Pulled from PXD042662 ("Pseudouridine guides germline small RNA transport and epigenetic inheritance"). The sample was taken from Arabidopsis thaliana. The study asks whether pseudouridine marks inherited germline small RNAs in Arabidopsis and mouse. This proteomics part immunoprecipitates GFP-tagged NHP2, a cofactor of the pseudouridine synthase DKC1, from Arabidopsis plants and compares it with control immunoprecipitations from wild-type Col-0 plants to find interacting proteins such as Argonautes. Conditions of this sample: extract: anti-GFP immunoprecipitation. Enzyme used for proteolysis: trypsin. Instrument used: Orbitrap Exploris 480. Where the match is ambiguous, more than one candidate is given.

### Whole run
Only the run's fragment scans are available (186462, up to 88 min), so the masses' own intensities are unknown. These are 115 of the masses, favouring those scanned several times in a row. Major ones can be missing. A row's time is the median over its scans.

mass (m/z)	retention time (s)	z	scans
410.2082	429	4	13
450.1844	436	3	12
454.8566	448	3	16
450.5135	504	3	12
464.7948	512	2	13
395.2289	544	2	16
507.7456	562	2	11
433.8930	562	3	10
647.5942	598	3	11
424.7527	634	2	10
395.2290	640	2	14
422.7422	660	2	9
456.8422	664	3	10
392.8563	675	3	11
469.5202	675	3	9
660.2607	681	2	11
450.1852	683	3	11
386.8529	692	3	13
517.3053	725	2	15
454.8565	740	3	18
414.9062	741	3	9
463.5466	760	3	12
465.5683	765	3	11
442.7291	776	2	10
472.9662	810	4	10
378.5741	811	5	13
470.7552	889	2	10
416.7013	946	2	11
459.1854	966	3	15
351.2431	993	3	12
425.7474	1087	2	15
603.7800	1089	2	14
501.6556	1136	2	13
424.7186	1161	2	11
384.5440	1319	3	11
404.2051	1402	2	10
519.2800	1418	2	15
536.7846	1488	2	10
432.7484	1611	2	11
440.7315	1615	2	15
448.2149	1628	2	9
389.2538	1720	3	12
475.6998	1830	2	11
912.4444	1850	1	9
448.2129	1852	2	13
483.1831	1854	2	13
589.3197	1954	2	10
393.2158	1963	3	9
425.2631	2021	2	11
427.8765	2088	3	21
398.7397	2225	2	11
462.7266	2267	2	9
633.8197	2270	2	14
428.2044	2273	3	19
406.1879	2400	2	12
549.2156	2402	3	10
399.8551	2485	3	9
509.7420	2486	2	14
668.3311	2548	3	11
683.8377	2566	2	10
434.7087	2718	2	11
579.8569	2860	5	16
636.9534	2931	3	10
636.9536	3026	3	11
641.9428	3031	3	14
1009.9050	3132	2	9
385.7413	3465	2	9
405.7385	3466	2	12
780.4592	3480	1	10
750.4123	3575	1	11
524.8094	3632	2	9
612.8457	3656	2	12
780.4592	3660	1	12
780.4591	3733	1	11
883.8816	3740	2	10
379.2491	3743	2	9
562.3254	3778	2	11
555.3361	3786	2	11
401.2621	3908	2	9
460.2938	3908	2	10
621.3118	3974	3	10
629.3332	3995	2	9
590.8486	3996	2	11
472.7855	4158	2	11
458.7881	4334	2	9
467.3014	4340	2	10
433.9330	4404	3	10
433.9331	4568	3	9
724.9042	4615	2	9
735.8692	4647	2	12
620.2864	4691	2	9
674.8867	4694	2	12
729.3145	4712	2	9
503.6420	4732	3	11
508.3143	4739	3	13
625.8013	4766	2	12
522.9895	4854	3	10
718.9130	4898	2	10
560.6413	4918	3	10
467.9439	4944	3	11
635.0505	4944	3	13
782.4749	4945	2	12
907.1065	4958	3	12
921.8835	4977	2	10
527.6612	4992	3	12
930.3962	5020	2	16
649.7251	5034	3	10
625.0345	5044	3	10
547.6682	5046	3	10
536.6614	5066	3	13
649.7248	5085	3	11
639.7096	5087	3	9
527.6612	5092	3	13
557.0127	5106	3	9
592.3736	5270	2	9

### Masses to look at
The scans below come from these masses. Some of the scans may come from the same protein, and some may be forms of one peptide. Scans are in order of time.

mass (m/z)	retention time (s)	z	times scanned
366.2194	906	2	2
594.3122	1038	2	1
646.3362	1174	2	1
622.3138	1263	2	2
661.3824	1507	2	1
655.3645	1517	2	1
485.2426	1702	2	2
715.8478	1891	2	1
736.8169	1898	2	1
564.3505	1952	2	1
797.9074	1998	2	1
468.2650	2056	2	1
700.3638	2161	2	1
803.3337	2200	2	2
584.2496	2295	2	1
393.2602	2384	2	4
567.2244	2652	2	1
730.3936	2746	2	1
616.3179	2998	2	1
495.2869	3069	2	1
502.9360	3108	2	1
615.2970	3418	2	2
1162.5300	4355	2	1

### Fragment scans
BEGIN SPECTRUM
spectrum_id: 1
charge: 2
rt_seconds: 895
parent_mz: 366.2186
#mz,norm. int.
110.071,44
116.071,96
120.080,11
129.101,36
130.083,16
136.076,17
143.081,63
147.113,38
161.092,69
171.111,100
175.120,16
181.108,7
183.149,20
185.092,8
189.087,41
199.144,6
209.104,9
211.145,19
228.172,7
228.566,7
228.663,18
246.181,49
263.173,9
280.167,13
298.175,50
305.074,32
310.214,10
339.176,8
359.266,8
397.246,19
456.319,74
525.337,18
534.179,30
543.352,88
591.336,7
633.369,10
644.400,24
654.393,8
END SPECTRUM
Candidates, best first: {"STSPIVK": "confident, 99%"}
Explained peaks: {"543.352": "y5", "456.319": "y4", "161.092": "a2", "298.175": "internal SPI", "246.181": "y2", "189.087": "b2", "147.113": "y1", "129.101": "y1-H2O", "644.400": "y6", "397.246": "internal SPIV", "525.337": "y5-H2O", "228.663": "y4++", "280.167": "internal SPI-H2O", "310.214": "internal PIV", "263.173": "y5-H2O++", "359.266": "y3", "228.172": "y2-H2O"}

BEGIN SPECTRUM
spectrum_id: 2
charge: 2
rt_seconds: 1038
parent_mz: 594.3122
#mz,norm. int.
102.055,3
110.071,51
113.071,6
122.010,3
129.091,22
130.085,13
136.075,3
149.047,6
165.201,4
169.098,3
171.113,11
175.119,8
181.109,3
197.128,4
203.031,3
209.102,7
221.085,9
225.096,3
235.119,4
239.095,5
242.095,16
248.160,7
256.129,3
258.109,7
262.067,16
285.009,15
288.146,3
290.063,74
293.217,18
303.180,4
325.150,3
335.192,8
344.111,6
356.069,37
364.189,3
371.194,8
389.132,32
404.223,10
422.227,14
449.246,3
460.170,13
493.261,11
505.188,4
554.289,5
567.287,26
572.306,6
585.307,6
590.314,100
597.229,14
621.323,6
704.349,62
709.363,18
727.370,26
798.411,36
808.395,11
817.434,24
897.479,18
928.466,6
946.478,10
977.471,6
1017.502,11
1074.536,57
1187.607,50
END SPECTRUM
Candidates, best first: {"IGAELHYTQR": "confident, 99%"}
Source protein: Octanoyltransferase LIP2, mitochondrial (LIP2, Q9SXP7)
Explained peaks: {"704.349": "y5", "1074.536": "y9", "110.071": "imm H", "567.287": "y4", "817.434": "y6", "171.113": "b2", "404.223": "y3", "946.478": "y7", "175.119": "y1", "371.194": "b4", "258.109": "internal GAE", "928.466": "y7-H2O", "585.307": "p-H2O++", "303.180": "y2", "136.075": "imm Y", "102.055": "imm E"}

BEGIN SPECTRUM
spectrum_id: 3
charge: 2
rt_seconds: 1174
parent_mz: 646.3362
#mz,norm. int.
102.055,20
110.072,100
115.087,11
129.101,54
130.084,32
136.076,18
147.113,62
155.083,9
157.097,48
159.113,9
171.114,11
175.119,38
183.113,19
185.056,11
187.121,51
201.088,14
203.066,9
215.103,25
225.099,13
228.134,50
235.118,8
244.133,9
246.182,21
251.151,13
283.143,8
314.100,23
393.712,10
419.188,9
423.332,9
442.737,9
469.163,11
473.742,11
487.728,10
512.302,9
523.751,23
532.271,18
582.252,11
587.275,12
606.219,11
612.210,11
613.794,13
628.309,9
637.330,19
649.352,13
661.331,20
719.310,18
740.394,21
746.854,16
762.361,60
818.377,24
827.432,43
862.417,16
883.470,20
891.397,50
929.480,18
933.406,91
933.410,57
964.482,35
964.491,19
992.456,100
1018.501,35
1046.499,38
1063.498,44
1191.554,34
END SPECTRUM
Candidates, best first: {"DVLHSHEDIVK": "confident, 99%"}
Source protein: DExH-box ATP-dependent RNA helicase DExH12 (BRR2A, Q9SYP1)
Explained peaks: {"110.072": "imm H", "933.406": "b8", "147.113": "y1", "129.101": "y1-H2O", "827.432": "y7", "1046.499": "b9", "964.482": "y8", "1018.501": "a9", "130.084": "y1-NH3", "215.103": "b2", "818.377": "b7", "523.751": "b9++", "740.394": "y6", "246.182": "y2", "102.055": "imm E", "637.330": "p-H2O++", "473.742": "y8-H2O++"}
Likely interfering peptide: VGAATETELEDR, charge 2, m/z 645.81; its peaks: b2 157.097, y1 175.119, b3 228.134, y3 419.188, y4 532.271, y6 762.361, y8 992.456, y9 1063.498, y11 1191.554

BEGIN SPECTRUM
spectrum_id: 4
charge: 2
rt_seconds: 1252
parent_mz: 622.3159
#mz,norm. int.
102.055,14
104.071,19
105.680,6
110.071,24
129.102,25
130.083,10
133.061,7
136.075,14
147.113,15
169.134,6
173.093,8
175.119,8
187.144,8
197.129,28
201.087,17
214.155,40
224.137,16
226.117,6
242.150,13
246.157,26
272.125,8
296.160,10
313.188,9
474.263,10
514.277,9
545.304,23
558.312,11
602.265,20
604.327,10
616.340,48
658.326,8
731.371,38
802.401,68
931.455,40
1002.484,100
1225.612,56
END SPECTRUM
Candidates, best first: {"QLAEADAAVEAR": "confident, 99%"}
Source protein: Vesicle-associated protein 4-2 (PVA42, Q8VYN2)
Explained peaks: {"1002.484": "y10", "802.401": "y8", "616.340": "y6", "214.155": "a2", "931.455": "y9", "731.371": "y7", "246.157": "y2", "545.304": "y5", "201.087": "internal AE", "224.137": "b2-H2O", "102.055": "imm E", "242.150": "b2", "474.263": "y4", "296.160": "b3-NH3", "313.188": "b3", "173.093": "internal AE-CO", "272.125": "internal AEA", "175.119": "y1"}

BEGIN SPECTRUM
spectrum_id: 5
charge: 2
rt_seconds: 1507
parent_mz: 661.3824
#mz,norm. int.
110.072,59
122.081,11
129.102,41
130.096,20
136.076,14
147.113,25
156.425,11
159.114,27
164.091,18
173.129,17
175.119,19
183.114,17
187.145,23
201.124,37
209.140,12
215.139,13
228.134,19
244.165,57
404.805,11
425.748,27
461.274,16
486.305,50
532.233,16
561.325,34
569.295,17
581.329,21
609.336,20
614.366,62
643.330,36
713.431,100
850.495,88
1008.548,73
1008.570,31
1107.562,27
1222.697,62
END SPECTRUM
Candidates, best first: {"VTLSAHVQPITR": "confident, 99%"}
Source protein: DExH-box ATP-dependent RNA helicase DExH12 (BRR2A, Q9SYP1)
Explained peaks: {"713.431": "y6", "850.495": "y7", "1008.548": "y9", "614.366": "y5", "1222.697": "y11", "110.072": "imm H", "486.305": "y4", "201.124": "b2", "561.325": "y10++", "425.748": "y7++", "187.145": "internal TL-CO", "609.336": "b6", "175.119": "y1", "228.134": "internal VQ", "183.114": "b2-H2O", "173.129": "a2", "461.274": "y8++", "215.139": "internal TL"}

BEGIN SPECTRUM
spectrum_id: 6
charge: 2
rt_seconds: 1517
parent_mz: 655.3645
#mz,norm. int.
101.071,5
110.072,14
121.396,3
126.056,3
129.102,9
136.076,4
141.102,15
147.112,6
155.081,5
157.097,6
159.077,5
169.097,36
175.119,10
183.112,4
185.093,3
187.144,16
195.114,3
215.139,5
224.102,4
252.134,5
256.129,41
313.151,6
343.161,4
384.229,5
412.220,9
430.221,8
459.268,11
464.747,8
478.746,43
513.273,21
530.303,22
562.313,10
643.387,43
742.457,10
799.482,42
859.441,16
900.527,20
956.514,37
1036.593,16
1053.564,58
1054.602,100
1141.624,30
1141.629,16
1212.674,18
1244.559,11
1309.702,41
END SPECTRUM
Candidates, best first: {"PASPGTGVIAGGAVR": "confident, 99%"}
Source protein: Small ribosomal subunit protein uS5c (rps5, P93014)
Explained peaks: {"1054.602": "y12", "643.387": "y7", "799.482": "y9", "256.129": "b3", "169.097": "b2", "530.303": "y6", "513.273": "y6-NH3", "900.527": "y10", "1212.674": "y14", "1141.629": "y13", "1036.593": "y12-H2O", "141.102": "a2", "459.268": "y5", "562.313": "y13-H2O++", "175.119": "y1", "742.457": "y8", "412.220": "internal PGTGV", "129.102": "internal GV-CO", "157.097": "internal GV", "313.151": "internal ASPG", "155.081": "internal PG", "159.077": "internal AS", "343.161": "internal SPGT", "185.093": "internal SP"}

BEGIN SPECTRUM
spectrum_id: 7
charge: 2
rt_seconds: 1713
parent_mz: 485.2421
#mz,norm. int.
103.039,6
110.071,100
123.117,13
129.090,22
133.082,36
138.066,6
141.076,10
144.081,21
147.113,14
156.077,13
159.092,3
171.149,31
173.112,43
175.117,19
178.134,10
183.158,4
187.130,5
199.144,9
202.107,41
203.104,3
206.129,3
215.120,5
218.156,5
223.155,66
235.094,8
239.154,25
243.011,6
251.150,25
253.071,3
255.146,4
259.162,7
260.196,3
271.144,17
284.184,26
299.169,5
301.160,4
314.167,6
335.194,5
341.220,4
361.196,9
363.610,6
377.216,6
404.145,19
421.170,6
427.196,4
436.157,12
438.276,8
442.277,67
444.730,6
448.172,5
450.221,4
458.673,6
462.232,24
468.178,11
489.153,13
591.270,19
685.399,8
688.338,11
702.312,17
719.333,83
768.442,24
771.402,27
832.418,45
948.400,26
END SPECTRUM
Candidates, best first: {"HIQGLPC(mmts)R": "confident, 99%"}
Source protein: Small ribosomal subunit protein uS13c (RPS13, P42732)
Explained peaks: {"110.071": "imm H", "719.333": "y6", "223.155": "a2", "832.418": "y7", "251.150": "b2", "175.117": "y1", "404.145": "y3-NH3", "591.270": "y5", "702.312": "y6-NH3", "361.196": "b3-H2O", "421.170": "y3", "299.169": "internal IQG"}

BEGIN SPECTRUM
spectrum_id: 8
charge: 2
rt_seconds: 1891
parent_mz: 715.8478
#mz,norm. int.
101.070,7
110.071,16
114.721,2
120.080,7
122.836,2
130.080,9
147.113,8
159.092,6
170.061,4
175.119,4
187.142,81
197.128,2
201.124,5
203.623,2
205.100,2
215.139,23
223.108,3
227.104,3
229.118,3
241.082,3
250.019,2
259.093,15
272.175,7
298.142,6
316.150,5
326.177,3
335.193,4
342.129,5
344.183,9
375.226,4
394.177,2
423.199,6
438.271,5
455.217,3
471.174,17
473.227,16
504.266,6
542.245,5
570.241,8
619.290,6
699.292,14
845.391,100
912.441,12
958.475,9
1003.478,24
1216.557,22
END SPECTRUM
Candidates, best first: {"TIEEIPEDEVEK": "confident, 99%"}
Source protein: Dynamin-2A (DRP2A, Q9SE83)
Explained peaks: {"845.391": "y7", "187.142": "a2", "215.139": "b2", "1216.557": "y10", "471.174": "internal PEDE", "473.227": "b4", "259.093": "internal EE", "344.183": "b3", "958.475": "y8", "147.113": "y1", "570.241": "internal PEDEV", "423.199": "y7++", "504.266": "y4", "619.290": "y5", "342.129": "internal PED", "201.124": "internal EV-CO", "375.226": "y3", "455.217": "b4-H2O", "241.082": "internal EE-H2O", "229.118": "internal EV", "326.177": "b3-H2O", "227.104": "internal PE", "197.128": "b2-H2O"}

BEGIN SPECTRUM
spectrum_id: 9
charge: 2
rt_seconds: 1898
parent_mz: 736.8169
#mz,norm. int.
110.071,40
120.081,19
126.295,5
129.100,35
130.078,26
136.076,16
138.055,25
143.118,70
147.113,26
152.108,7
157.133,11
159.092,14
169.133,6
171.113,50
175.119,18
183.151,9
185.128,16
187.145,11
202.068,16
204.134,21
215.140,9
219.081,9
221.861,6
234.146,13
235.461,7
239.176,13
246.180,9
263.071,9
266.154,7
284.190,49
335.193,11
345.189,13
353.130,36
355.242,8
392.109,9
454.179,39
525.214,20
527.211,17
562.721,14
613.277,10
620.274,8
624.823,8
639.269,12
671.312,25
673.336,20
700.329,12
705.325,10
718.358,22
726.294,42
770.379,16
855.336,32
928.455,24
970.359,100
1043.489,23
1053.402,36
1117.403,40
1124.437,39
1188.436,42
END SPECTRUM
Candidates, best first: {"GILAM(ox)DESNATC(mmts)GK as its M+1 isotope": "confident, 99%"}
Source protein: Fructose-bisphosphate aldolase 2, chloroplastic (FBA2, Q944G9)
Explained peaks: {"970.359": "y9", "143.118": "a2", "171.113": "b2", "726.294": "y7", "1188.436": "y11", "1117.403": "y10", "454.179": "y4", "1124.437": "y11-CH4SO", "353.130": "y3", "1053.402": "y10-CH4SO", "855.336": "y8", "147.113": "y1", "204.134": "y2", "525.214": "y5", "185.128": "internal LA", "639.269": "y6", "157.133": "internal LA-CO", "263.071": "internal M(ox)D", "219.081": "internal AM(ox)"}

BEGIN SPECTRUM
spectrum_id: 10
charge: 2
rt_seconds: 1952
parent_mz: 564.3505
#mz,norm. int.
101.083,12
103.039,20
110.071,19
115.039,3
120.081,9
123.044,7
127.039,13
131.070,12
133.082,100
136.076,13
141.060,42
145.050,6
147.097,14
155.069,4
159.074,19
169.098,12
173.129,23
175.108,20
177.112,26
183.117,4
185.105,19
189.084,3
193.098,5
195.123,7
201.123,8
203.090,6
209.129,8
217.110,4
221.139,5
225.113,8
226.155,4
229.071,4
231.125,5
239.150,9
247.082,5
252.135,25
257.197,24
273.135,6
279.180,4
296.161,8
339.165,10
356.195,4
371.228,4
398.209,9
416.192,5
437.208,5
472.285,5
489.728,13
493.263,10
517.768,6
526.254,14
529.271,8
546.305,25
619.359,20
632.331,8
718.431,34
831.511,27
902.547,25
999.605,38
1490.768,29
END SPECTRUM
Candidates, best first: {"KPAIVFVPTR": "confident, 99%"}
Source protein: DExH-box ATP-dependent RNA helicase DExH12 (BRR2A, Q9SYP1) (or a close relative)
Explained peaks: {"999.605": "y9", "718.431": "y6", "831.511": "y7", "902.547": "y8", "619.359": "y5", "120.081": "imm F", "209.129": "b2-NH3", "472.285": "y4", "279.180": "b3-H2O", "356.195": "y3-NH3", "226.155": "b2"}

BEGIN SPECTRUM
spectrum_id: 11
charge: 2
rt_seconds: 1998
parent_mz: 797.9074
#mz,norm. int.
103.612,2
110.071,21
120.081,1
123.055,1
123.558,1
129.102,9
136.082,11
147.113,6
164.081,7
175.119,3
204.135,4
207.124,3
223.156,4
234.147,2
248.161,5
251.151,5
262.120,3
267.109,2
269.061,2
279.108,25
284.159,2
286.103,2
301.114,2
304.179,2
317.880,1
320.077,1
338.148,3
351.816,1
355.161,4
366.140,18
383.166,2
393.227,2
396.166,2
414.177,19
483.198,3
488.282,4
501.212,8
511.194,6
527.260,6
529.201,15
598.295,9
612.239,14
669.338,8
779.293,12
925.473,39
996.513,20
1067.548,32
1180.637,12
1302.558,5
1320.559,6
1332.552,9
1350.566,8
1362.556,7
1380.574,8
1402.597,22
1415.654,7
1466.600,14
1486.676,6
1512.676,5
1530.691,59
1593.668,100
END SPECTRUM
Candidates, best first: {"FEHLAAPQPDEIAR as its M+1 isotope": "probable, 90%"}
Source protein: DEAD-box ATP-dependent RNA helicase 7 (RH7, Q39189)
Explained peaks: {"925.473": "y8", "1067.548": "y10", "110.071": "imm H", "996.513": "y9", "414.177": "b3", "1180.637": "y11", "598.295": "b5", "669.338": "b6", "527.260": "b4", "488.282": "y4", "175.119": "y1", "396.166": "b3-H2O", "393.227": "internal HLAA", "120.081": "imm F"}

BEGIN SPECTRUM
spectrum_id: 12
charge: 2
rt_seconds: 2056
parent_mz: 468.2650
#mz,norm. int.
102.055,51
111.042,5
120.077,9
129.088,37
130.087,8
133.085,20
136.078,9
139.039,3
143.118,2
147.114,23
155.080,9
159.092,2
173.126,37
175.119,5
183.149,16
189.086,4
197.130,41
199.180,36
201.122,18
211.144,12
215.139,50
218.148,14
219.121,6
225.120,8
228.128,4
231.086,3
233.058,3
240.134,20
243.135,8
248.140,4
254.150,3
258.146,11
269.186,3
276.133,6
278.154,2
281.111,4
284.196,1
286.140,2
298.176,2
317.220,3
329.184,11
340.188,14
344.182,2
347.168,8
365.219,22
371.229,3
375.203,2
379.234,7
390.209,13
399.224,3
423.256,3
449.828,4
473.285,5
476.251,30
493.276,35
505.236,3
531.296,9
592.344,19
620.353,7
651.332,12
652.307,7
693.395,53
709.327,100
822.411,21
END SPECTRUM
Candidates, best first: {"EITVQFAK": "confident, 99%"}
Source protein: Serine/arginine-rich splicing factor SC35 (SC35, Q9FMG4)
Explained peaks: {"693.395": "y6", "102.055": "a1", "215.139": "a2", "493.276": "y4", "476.251": "y4-NH3", "147.114": "y1", "365.219": "y3", "592.344": "y5", "201.122": "y2-NH3", "218.148": "y2", "329.184": "internal TVQ", "225.120": "b2-H2O", "130.087": "y1-NH3", "243.135": "b2", "375.203": "internal VQF", "344.182": "b3"}
Likely interfering peptide: IIGFDNTR, charge 2, m/z 468.25; its peaks: y1 175.119, b3 284.196, y3 390.209, y4 505.236, y5 652.307, y6 709.327, y7 822.411

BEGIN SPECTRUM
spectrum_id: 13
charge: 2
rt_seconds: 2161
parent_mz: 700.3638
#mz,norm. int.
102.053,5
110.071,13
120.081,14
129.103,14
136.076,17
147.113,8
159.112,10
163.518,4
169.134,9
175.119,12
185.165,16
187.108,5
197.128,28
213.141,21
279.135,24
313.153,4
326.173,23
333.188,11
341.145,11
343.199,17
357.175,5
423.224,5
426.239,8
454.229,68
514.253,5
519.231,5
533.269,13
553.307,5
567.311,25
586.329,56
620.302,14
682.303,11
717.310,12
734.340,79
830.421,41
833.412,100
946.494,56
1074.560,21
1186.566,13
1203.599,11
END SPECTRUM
Candidates, best first: {"(+26)-LGEQLVNSAEGTR": "probable, 90%"}
Source protein: Dynamin-2A (DRP2A, Q9SE83)
Explained peaks: {"833.412": "y8", "734.340": "y7", "454.229": "b4", "946.494": "y9", "197.128": "b2", "567.311": "b5", "326.173": "b3", "1074.560": "y10", "620.302": "y6", "1186.566": "y11-NH3", "533.269": "y5", "717.310": "y7-NH3", "175.119": "y1", "1203.599": "y11", "333.188": "y3", "169.134": "a2"}

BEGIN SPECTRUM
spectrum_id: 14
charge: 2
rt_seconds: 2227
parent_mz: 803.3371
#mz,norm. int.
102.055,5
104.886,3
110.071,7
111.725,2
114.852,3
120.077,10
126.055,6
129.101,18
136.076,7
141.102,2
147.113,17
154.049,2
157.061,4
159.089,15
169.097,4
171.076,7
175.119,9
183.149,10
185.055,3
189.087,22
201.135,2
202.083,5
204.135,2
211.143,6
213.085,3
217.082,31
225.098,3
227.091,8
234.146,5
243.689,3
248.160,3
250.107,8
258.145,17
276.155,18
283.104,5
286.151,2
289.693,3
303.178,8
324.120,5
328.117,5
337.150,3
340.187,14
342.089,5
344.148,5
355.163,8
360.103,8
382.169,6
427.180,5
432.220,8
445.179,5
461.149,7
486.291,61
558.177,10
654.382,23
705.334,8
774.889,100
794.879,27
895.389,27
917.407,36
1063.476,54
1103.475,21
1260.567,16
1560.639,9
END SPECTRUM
Candidates, best first: {"SEEDDLDPSWEQR": "confident, 99%"}
Source protein: hypothetical protein (AT9943_LOCUS15640, A0A7G2F313)
Explained peaks: {"917.407": "y7", "217.082": "b2", "189.087": "a2", "1260.567": "y10", "175.119": "y1", "705.334": "y5", "360.103": "internal EDD", "432.220": "y3", "303.178": "y2", "461.149": "b4", "328.117": "b3-H2O", "344.148": "internal DDL", "102.055": "imm E", "286.151": "y2-NH3"}

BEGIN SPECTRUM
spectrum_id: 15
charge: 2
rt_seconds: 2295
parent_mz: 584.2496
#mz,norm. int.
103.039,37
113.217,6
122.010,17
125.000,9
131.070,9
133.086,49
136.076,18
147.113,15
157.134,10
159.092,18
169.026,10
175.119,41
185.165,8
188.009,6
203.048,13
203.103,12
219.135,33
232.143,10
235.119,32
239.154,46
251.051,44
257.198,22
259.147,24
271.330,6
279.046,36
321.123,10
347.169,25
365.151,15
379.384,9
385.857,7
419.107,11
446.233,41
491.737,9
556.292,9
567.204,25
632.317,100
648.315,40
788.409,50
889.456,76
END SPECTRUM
Candidates, best first: {"C(mmts)ETGVWVGDR": "confident, 99%"}
Source protein: Octanoyltransferase LIP2, mitochondrial (LIP2, Q9SXP7)
Explained peaks: {"632.317": "y5", "889.456": "y8", "788.409": "y7", "251.051": "a2", "446.233": "y4", "175.119": "y1", "279.046": "b2", "347.169": "y3", "159.092": "imm W", "122.010": "a1", "419.107": "b4-H2O"}

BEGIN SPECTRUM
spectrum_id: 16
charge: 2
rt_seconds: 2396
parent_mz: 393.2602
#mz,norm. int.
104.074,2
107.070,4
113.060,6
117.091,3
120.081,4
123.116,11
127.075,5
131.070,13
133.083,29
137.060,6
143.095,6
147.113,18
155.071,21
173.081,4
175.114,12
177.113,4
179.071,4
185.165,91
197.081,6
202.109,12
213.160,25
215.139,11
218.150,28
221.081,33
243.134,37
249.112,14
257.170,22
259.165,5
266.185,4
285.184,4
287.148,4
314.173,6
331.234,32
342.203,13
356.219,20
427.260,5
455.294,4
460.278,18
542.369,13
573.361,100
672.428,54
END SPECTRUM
Candidates, best first: {"IVLELAK": "confident, 99%"}
Source protein: Dynamin-2A (DRP2A, Q9SE83)
Explained peaks: {"573.361": "y5", "185.165": "a2", "672.428": "y6", "243.134": "internal LE", "331.234": "y3", "218.150": "y2", "213.160": "b2", "356.219": "internal LEL", "460.278": "y4", "147.113": "y1", "342.203": "internal VLE", "215.139": "internal LE-CO", "314.173": "internal ELA"}

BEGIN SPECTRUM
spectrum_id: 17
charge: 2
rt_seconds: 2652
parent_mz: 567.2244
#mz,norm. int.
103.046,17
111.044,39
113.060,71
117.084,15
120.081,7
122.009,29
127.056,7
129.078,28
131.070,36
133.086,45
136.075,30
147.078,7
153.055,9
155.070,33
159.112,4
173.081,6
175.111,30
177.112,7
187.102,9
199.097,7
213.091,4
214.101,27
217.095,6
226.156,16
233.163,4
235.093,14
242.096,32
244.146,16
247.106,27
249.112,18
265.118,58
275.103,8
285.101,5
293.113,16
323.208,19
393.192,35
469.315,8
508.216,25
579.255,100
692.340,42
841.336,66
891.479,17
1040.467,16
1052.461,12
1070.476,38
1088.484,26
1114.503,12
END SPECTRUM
Candidates, best first: {"EYC(mmts)IADMSR": "confident, 99%"}
Source protein: hypothetical protein (AT9943_LOCUS15640, A0A7G2F313)
Explained peaks: {"579.255": "y5", "841.336": "y7", "265.118": "a2", "692.340": "y6", "393.192": "y3", "136.075": "imm Y", "508.216": "y4", "293.113": "b2", "275.103": "b2-H2O"}

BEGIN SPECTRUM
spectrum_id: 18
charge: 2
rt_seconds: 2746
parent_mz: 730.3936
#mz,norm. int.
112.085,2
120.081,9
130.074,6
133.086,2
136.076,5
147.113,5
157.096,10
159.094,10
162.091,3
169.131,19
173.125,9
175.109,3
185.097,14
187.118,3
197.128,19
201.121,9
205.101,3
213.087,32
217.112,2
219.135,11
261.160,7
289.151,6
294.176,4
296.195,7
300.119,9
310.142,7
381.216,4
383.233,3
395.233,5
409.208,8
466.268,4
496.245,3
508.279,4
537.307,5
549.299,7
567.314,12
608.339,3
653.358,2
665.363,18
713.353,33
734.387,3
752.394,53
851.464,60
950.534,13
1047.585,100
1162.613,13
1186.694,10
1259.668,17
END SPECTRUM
Candidates, best first: {"ISPDPVVSGAAATFK": "confident, 99%"}
Source protein: MD-2-related lipid-recognition domain-containing protein (AN1_LOCUS14714, A0A654FH82)
Explained peaks: {"1047.585": "y11", "851.464": "y9", "752.394": "y8", "213.087": "internal PD", "197.128": "internal PV", "665.363": "y7", "1259.668": "y13", "950.534": "y10", "1162.613": "y12", "201.121": "b2", "300.119": "internal SPD", "120.081": "imm F", "173.125": "a2", "409.208": "internal PDPV", "296.195": "internal PVV", "310.142": "internal PDP", "147.113": "y1", "395.233": "y3", "537.307": "y5", "466.268": "y4", "508.279": "internal PDPVV", "608.339": "y6", "734.387": "y8-H2O", "383.233": "internal PVVS"}

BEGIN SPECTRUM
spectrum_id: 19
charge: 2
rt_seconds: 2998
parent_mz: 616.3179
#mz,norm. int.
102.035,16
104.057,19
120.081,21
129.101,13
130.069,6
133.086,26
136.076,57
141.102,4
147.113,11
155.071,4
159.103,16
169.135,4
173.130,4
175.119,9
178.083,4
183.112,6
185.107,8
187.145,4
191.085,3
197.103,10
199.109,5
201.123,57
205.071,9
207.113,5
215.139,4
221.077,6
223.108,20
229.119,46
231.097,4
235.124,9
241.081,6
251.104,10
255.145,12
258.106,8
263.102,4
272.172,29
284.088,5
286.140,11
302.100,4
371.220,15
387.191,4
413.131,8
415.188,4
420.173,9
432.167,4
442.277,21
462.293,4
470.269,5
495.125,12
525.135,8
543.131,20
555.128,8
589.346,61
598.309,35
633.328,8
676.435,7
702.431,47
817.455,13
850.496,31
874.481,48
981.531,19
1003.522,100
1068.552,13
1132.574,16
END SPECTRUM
Candidates, best first: {"VEEGDIFAVPR": "confident, 99%"}
Source protein: Vicilin-like seed storage protein At4g36700 (At4g36700, F4JQG6)
Explained peaks: {"1003.522": "y9", "589.346": "y5", "201.123": "a2", "874.481": "y8", "702.431": "y6", "229.119": "b2", "272.172": "y2", "120.081": "imm F", "442.277": "y4", "1132.574": "y10", "817.455": "y7", "255.145": "y2-NH3", "286.140": "internal GDI", "175.119": "y1", "284.088": "internal EGD-H2O", "415.188": "b4", "302.100": "internal EGD"}

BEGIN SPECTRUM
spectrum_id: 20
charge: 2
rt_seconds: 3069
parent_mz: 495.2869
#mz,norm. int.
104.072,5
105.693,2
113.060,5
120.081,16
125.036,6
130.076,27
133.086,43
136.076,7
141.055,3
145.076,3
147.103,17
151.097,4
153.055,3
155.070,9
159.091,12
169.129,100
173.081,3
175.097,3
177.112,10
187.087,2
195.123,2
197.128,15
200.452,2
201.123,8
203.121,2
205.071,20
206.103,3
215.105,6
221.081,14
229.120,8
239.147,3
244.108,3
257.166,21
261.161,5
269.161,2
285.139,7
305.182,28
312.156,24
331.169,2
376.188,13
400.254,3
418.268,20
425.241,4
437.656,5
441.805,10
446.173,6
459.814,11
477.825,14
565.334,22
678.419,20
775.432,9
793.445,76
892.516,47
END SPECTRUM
Candidates, best first: {"PVDIFLGTK": "confident, 99%"}
Source protein: Vicilin-like seed storage protein At4g36700 (At4g36700, F4JQG6)
Explained peaks: {"793.445": "y7", "892.516": "y8", "305.182": "y3", "312.156": "b3", "565.334": "y5", "678.419": "y6", "418.268": "y4", "120.081": "imm F", "197.128": "b2", "376.188": "internal DIF", "775.432": "y7-H2O", "229.120": "internal DI", "201.123": "y4-NH3++", "215.105": "internal VD", "261.161": "internal IF", "425.241": "b4", "400.254": "y4-H2O"}

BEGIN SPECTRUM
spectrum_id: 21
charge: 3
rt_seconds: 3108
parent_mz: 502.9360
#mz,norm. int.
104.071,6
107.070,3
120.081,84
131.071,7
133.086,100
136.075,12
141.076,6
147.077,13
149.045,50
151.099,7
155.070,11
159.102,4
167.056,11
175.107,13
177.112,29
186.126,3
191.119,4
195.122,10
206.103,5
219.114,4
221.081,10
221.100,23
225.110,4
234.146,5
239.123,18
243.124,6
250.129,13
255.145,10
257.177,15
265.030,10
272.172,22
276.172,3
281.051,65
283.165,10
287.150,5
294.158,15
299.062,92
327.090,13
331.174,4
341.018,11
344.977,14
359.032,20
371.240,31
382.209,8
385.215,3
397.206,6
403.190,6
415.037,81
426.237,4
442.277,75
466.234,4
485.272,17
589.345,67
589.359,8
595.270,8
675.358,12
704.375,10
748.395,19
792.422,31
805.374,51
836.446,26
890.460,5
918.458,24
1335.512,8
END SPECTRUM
Relative to scan 19, the neutral mass is about 275.16 Da heavier. The peaks in common include that scan's y2, y4 and y5.
Candidates, best first: {"FKVEEGDIFAVPR": "confident, 99%"}
Source protein: Vicilin-like seed storage protein At4g36700 (At4g36700, F4JQG6)
Explained peaks: {"120.081": "imm F", "442.277": "y4", "589.345": "y5", "805.374": "b7", "371.240": "y3", "918.458": "b8", "272.172": "y2", "255.145": "y2-NH3", "403.190": "b7++", "890.460": "a8", "276.172": "b2", "186.126": "y3++"}

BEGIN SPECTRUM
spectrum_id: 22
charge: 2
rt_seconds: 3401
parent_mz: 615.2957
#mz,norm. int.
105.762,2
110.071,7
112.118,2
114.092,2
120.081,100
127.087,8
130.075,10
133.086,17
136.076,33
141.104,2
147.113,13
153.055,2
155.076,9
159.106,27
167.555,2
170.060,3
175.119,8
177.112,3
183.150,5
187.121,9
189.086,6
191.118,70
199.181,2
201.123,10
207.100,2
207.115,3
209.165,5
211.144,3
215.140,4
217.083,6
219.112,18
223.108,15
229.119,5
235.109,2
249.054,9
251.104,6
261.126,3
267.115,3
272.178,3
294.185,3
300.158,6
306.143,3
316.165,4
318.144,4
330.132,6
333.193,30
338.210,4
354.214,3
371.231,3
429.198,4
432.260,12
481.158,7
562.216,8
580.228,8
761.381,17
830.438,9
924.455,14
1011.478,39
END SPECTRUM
Candidates, best first: {"AFSYDDVVWK": "confident, 99%"}
Source protein: Octanoyltransferase LIP2, mitochondrial (LIP2, Q9SXP7)
Explained peaks: {"120.081": "imm F", "191.118": "a2", "1011.478": "y8", "136.076": "imm Y", "333.193": "y2", "219.112": "b2", "761.381": "y6", "223.108": "internal SY-CO", "147.113": "y1", "432.260": "y3", "481.158": "internal SYDD", "251.104": "internal SY", "330.132": "internal DDV", "429.198": "internal DDVV", "316.165": "y2-NH3", "306.143": "b3", "207.115": "internal FS-CO", "235.109": "internal FS"}

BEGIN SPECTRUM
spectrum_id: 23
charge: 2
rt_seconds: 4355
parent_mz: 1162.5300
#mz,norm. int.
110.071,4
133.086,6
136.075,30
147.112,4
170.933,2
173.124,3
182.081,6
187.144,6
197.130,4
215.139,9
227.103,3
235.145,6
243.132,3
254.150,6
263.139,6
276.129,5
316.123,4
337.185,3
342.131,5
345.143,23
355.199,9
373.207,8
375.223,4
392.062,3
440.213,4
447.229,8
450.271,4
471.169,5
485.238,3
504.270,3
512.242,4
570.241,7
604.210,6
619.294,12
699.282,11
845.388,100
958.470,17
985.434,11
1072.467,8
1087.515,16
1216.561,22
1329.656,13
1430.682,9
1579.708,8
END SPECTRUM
Candidates, best first: {"GTITLEEC(mmts)TIEEIPEDEVEK as its M+1 isotope": "confident, 99%"}
Source protein: Dynamin-2A (DRP2A, Q9SE83)
Explained peaks: {"845.388": "y7", "1216.561": "y10", "958.470": "y8", "1087.515": "y9", "1329.656": "y11", "619.294": "y5", "699.282": "internal PEDEVE", "355.199": "b4-H2O", "1430.682": "y12", "215.139": "internal TI", "373.207": "b4", "1579.708": "y13", "570.241": "internal PEDEV", "254.150": "b3-H2O", "187.144": "internal TI-CO", "342.131": "internal PED", "471.169": "internal PEDE", "375.223": "y3", "197.130": "internal TI-H2O", "147.112": "y1", "243.132": "internal LE", "504.270": "y4", "227.103": "internal PE"}

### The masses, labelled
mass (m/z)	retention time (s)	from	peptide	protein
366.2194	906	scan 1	STSPIVK	-
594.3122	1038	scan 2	IGAELHYTQR	LIP2
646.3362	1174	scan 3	DVLHSHEDIVK	BRR2A
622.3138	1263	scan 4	QLAEADAAVEAR	PVA42
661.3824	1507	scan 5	VTLSAHVQPITR	BRR2A
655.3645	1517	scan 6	PASPGTGVIAGGAVR	rps5
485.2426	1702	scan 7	HIQGLPC(mmts)R	RPS13
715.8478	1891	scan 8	TIEEIPEDEVEK	DRP2A
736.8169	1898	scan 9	GILAM(ox)DESNATC(mmts)GK as its M+1 isotope	FBA2
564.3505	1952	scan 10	KPAIVFVPTR	BRR2A (or a close relative)
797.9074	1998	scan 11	FEHLAAPQPDEIAR as its M+1 isotope	RH7
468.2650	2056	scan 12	EITVQFAK	SC35
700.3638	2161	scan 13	(+26)-LGEQLVNSAEGTR	DRP2A
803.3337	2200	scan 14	SEEDDLDPSWEQR	hypothetical protein (A0A7G2F313)
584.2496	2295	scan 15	C(mmts)ETGVWVGDR	LIP2
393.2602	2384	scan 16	IVLELAK	DRP2A
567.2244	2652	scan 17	EYC(mmts)IADMSR	hypothetical protein (A0A7G2F313)
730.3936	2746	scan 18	ISPDPVVSGAAATFK	MD-2-related lipid-recognition domain-containing protein (A0A654FH82)
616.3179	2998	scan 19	VEEGDIFAVPR	At4g36700
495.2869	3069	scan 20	PVDIFLGTK	At4g36700
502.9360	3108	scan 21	FKVEEGDIFAVPR	At4g36700
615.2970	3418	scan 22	AFSYDDVVWK	LIP2
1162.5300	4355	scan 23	GTITLEEC(mmts)TIEEIPEDEVEK as its M+1 isotope	DRP2A

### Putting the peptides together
- Scans 2, 15 and 22: 3 peptides of Octanoyltransferase LIP2, mitochondrial (LIP2, Q9SXP7). These scans cover residues 70-79, 134-143 and 213-222 of its 235 residues.
- Scans 3, 5 and 10: 3 peptides of DExH-box ATP-dependent RNA helicase DExH12 (BRR2A, Q9SYP1). These scans cover residues 784-794, 1208-1219 and 1583-1592 of its 2171 residues. 1 of the peptides could also come from a close relative.
- Scans 8, 13, 16 and 23: 4 peptides of Dynamin-2A (DRP2A, Q9SE83). These scans cover residues 323-335, 416-422 and 616-635 of its 914 residues.
- Scans 14 and 17: 2 peptides of hypothetical protein (AT9943_LOCUS15640, A0A7G2F313). These scans cover residues 822-834 and 846-854 of its 1003 residues.
- Scans 19, 20 and 21: 3 peptides of Vicilin-like seed storage protein At4g36700 (At4g36700, F4JQG6). These scans cover residues 145-153 and 351-363 of its 522 residues.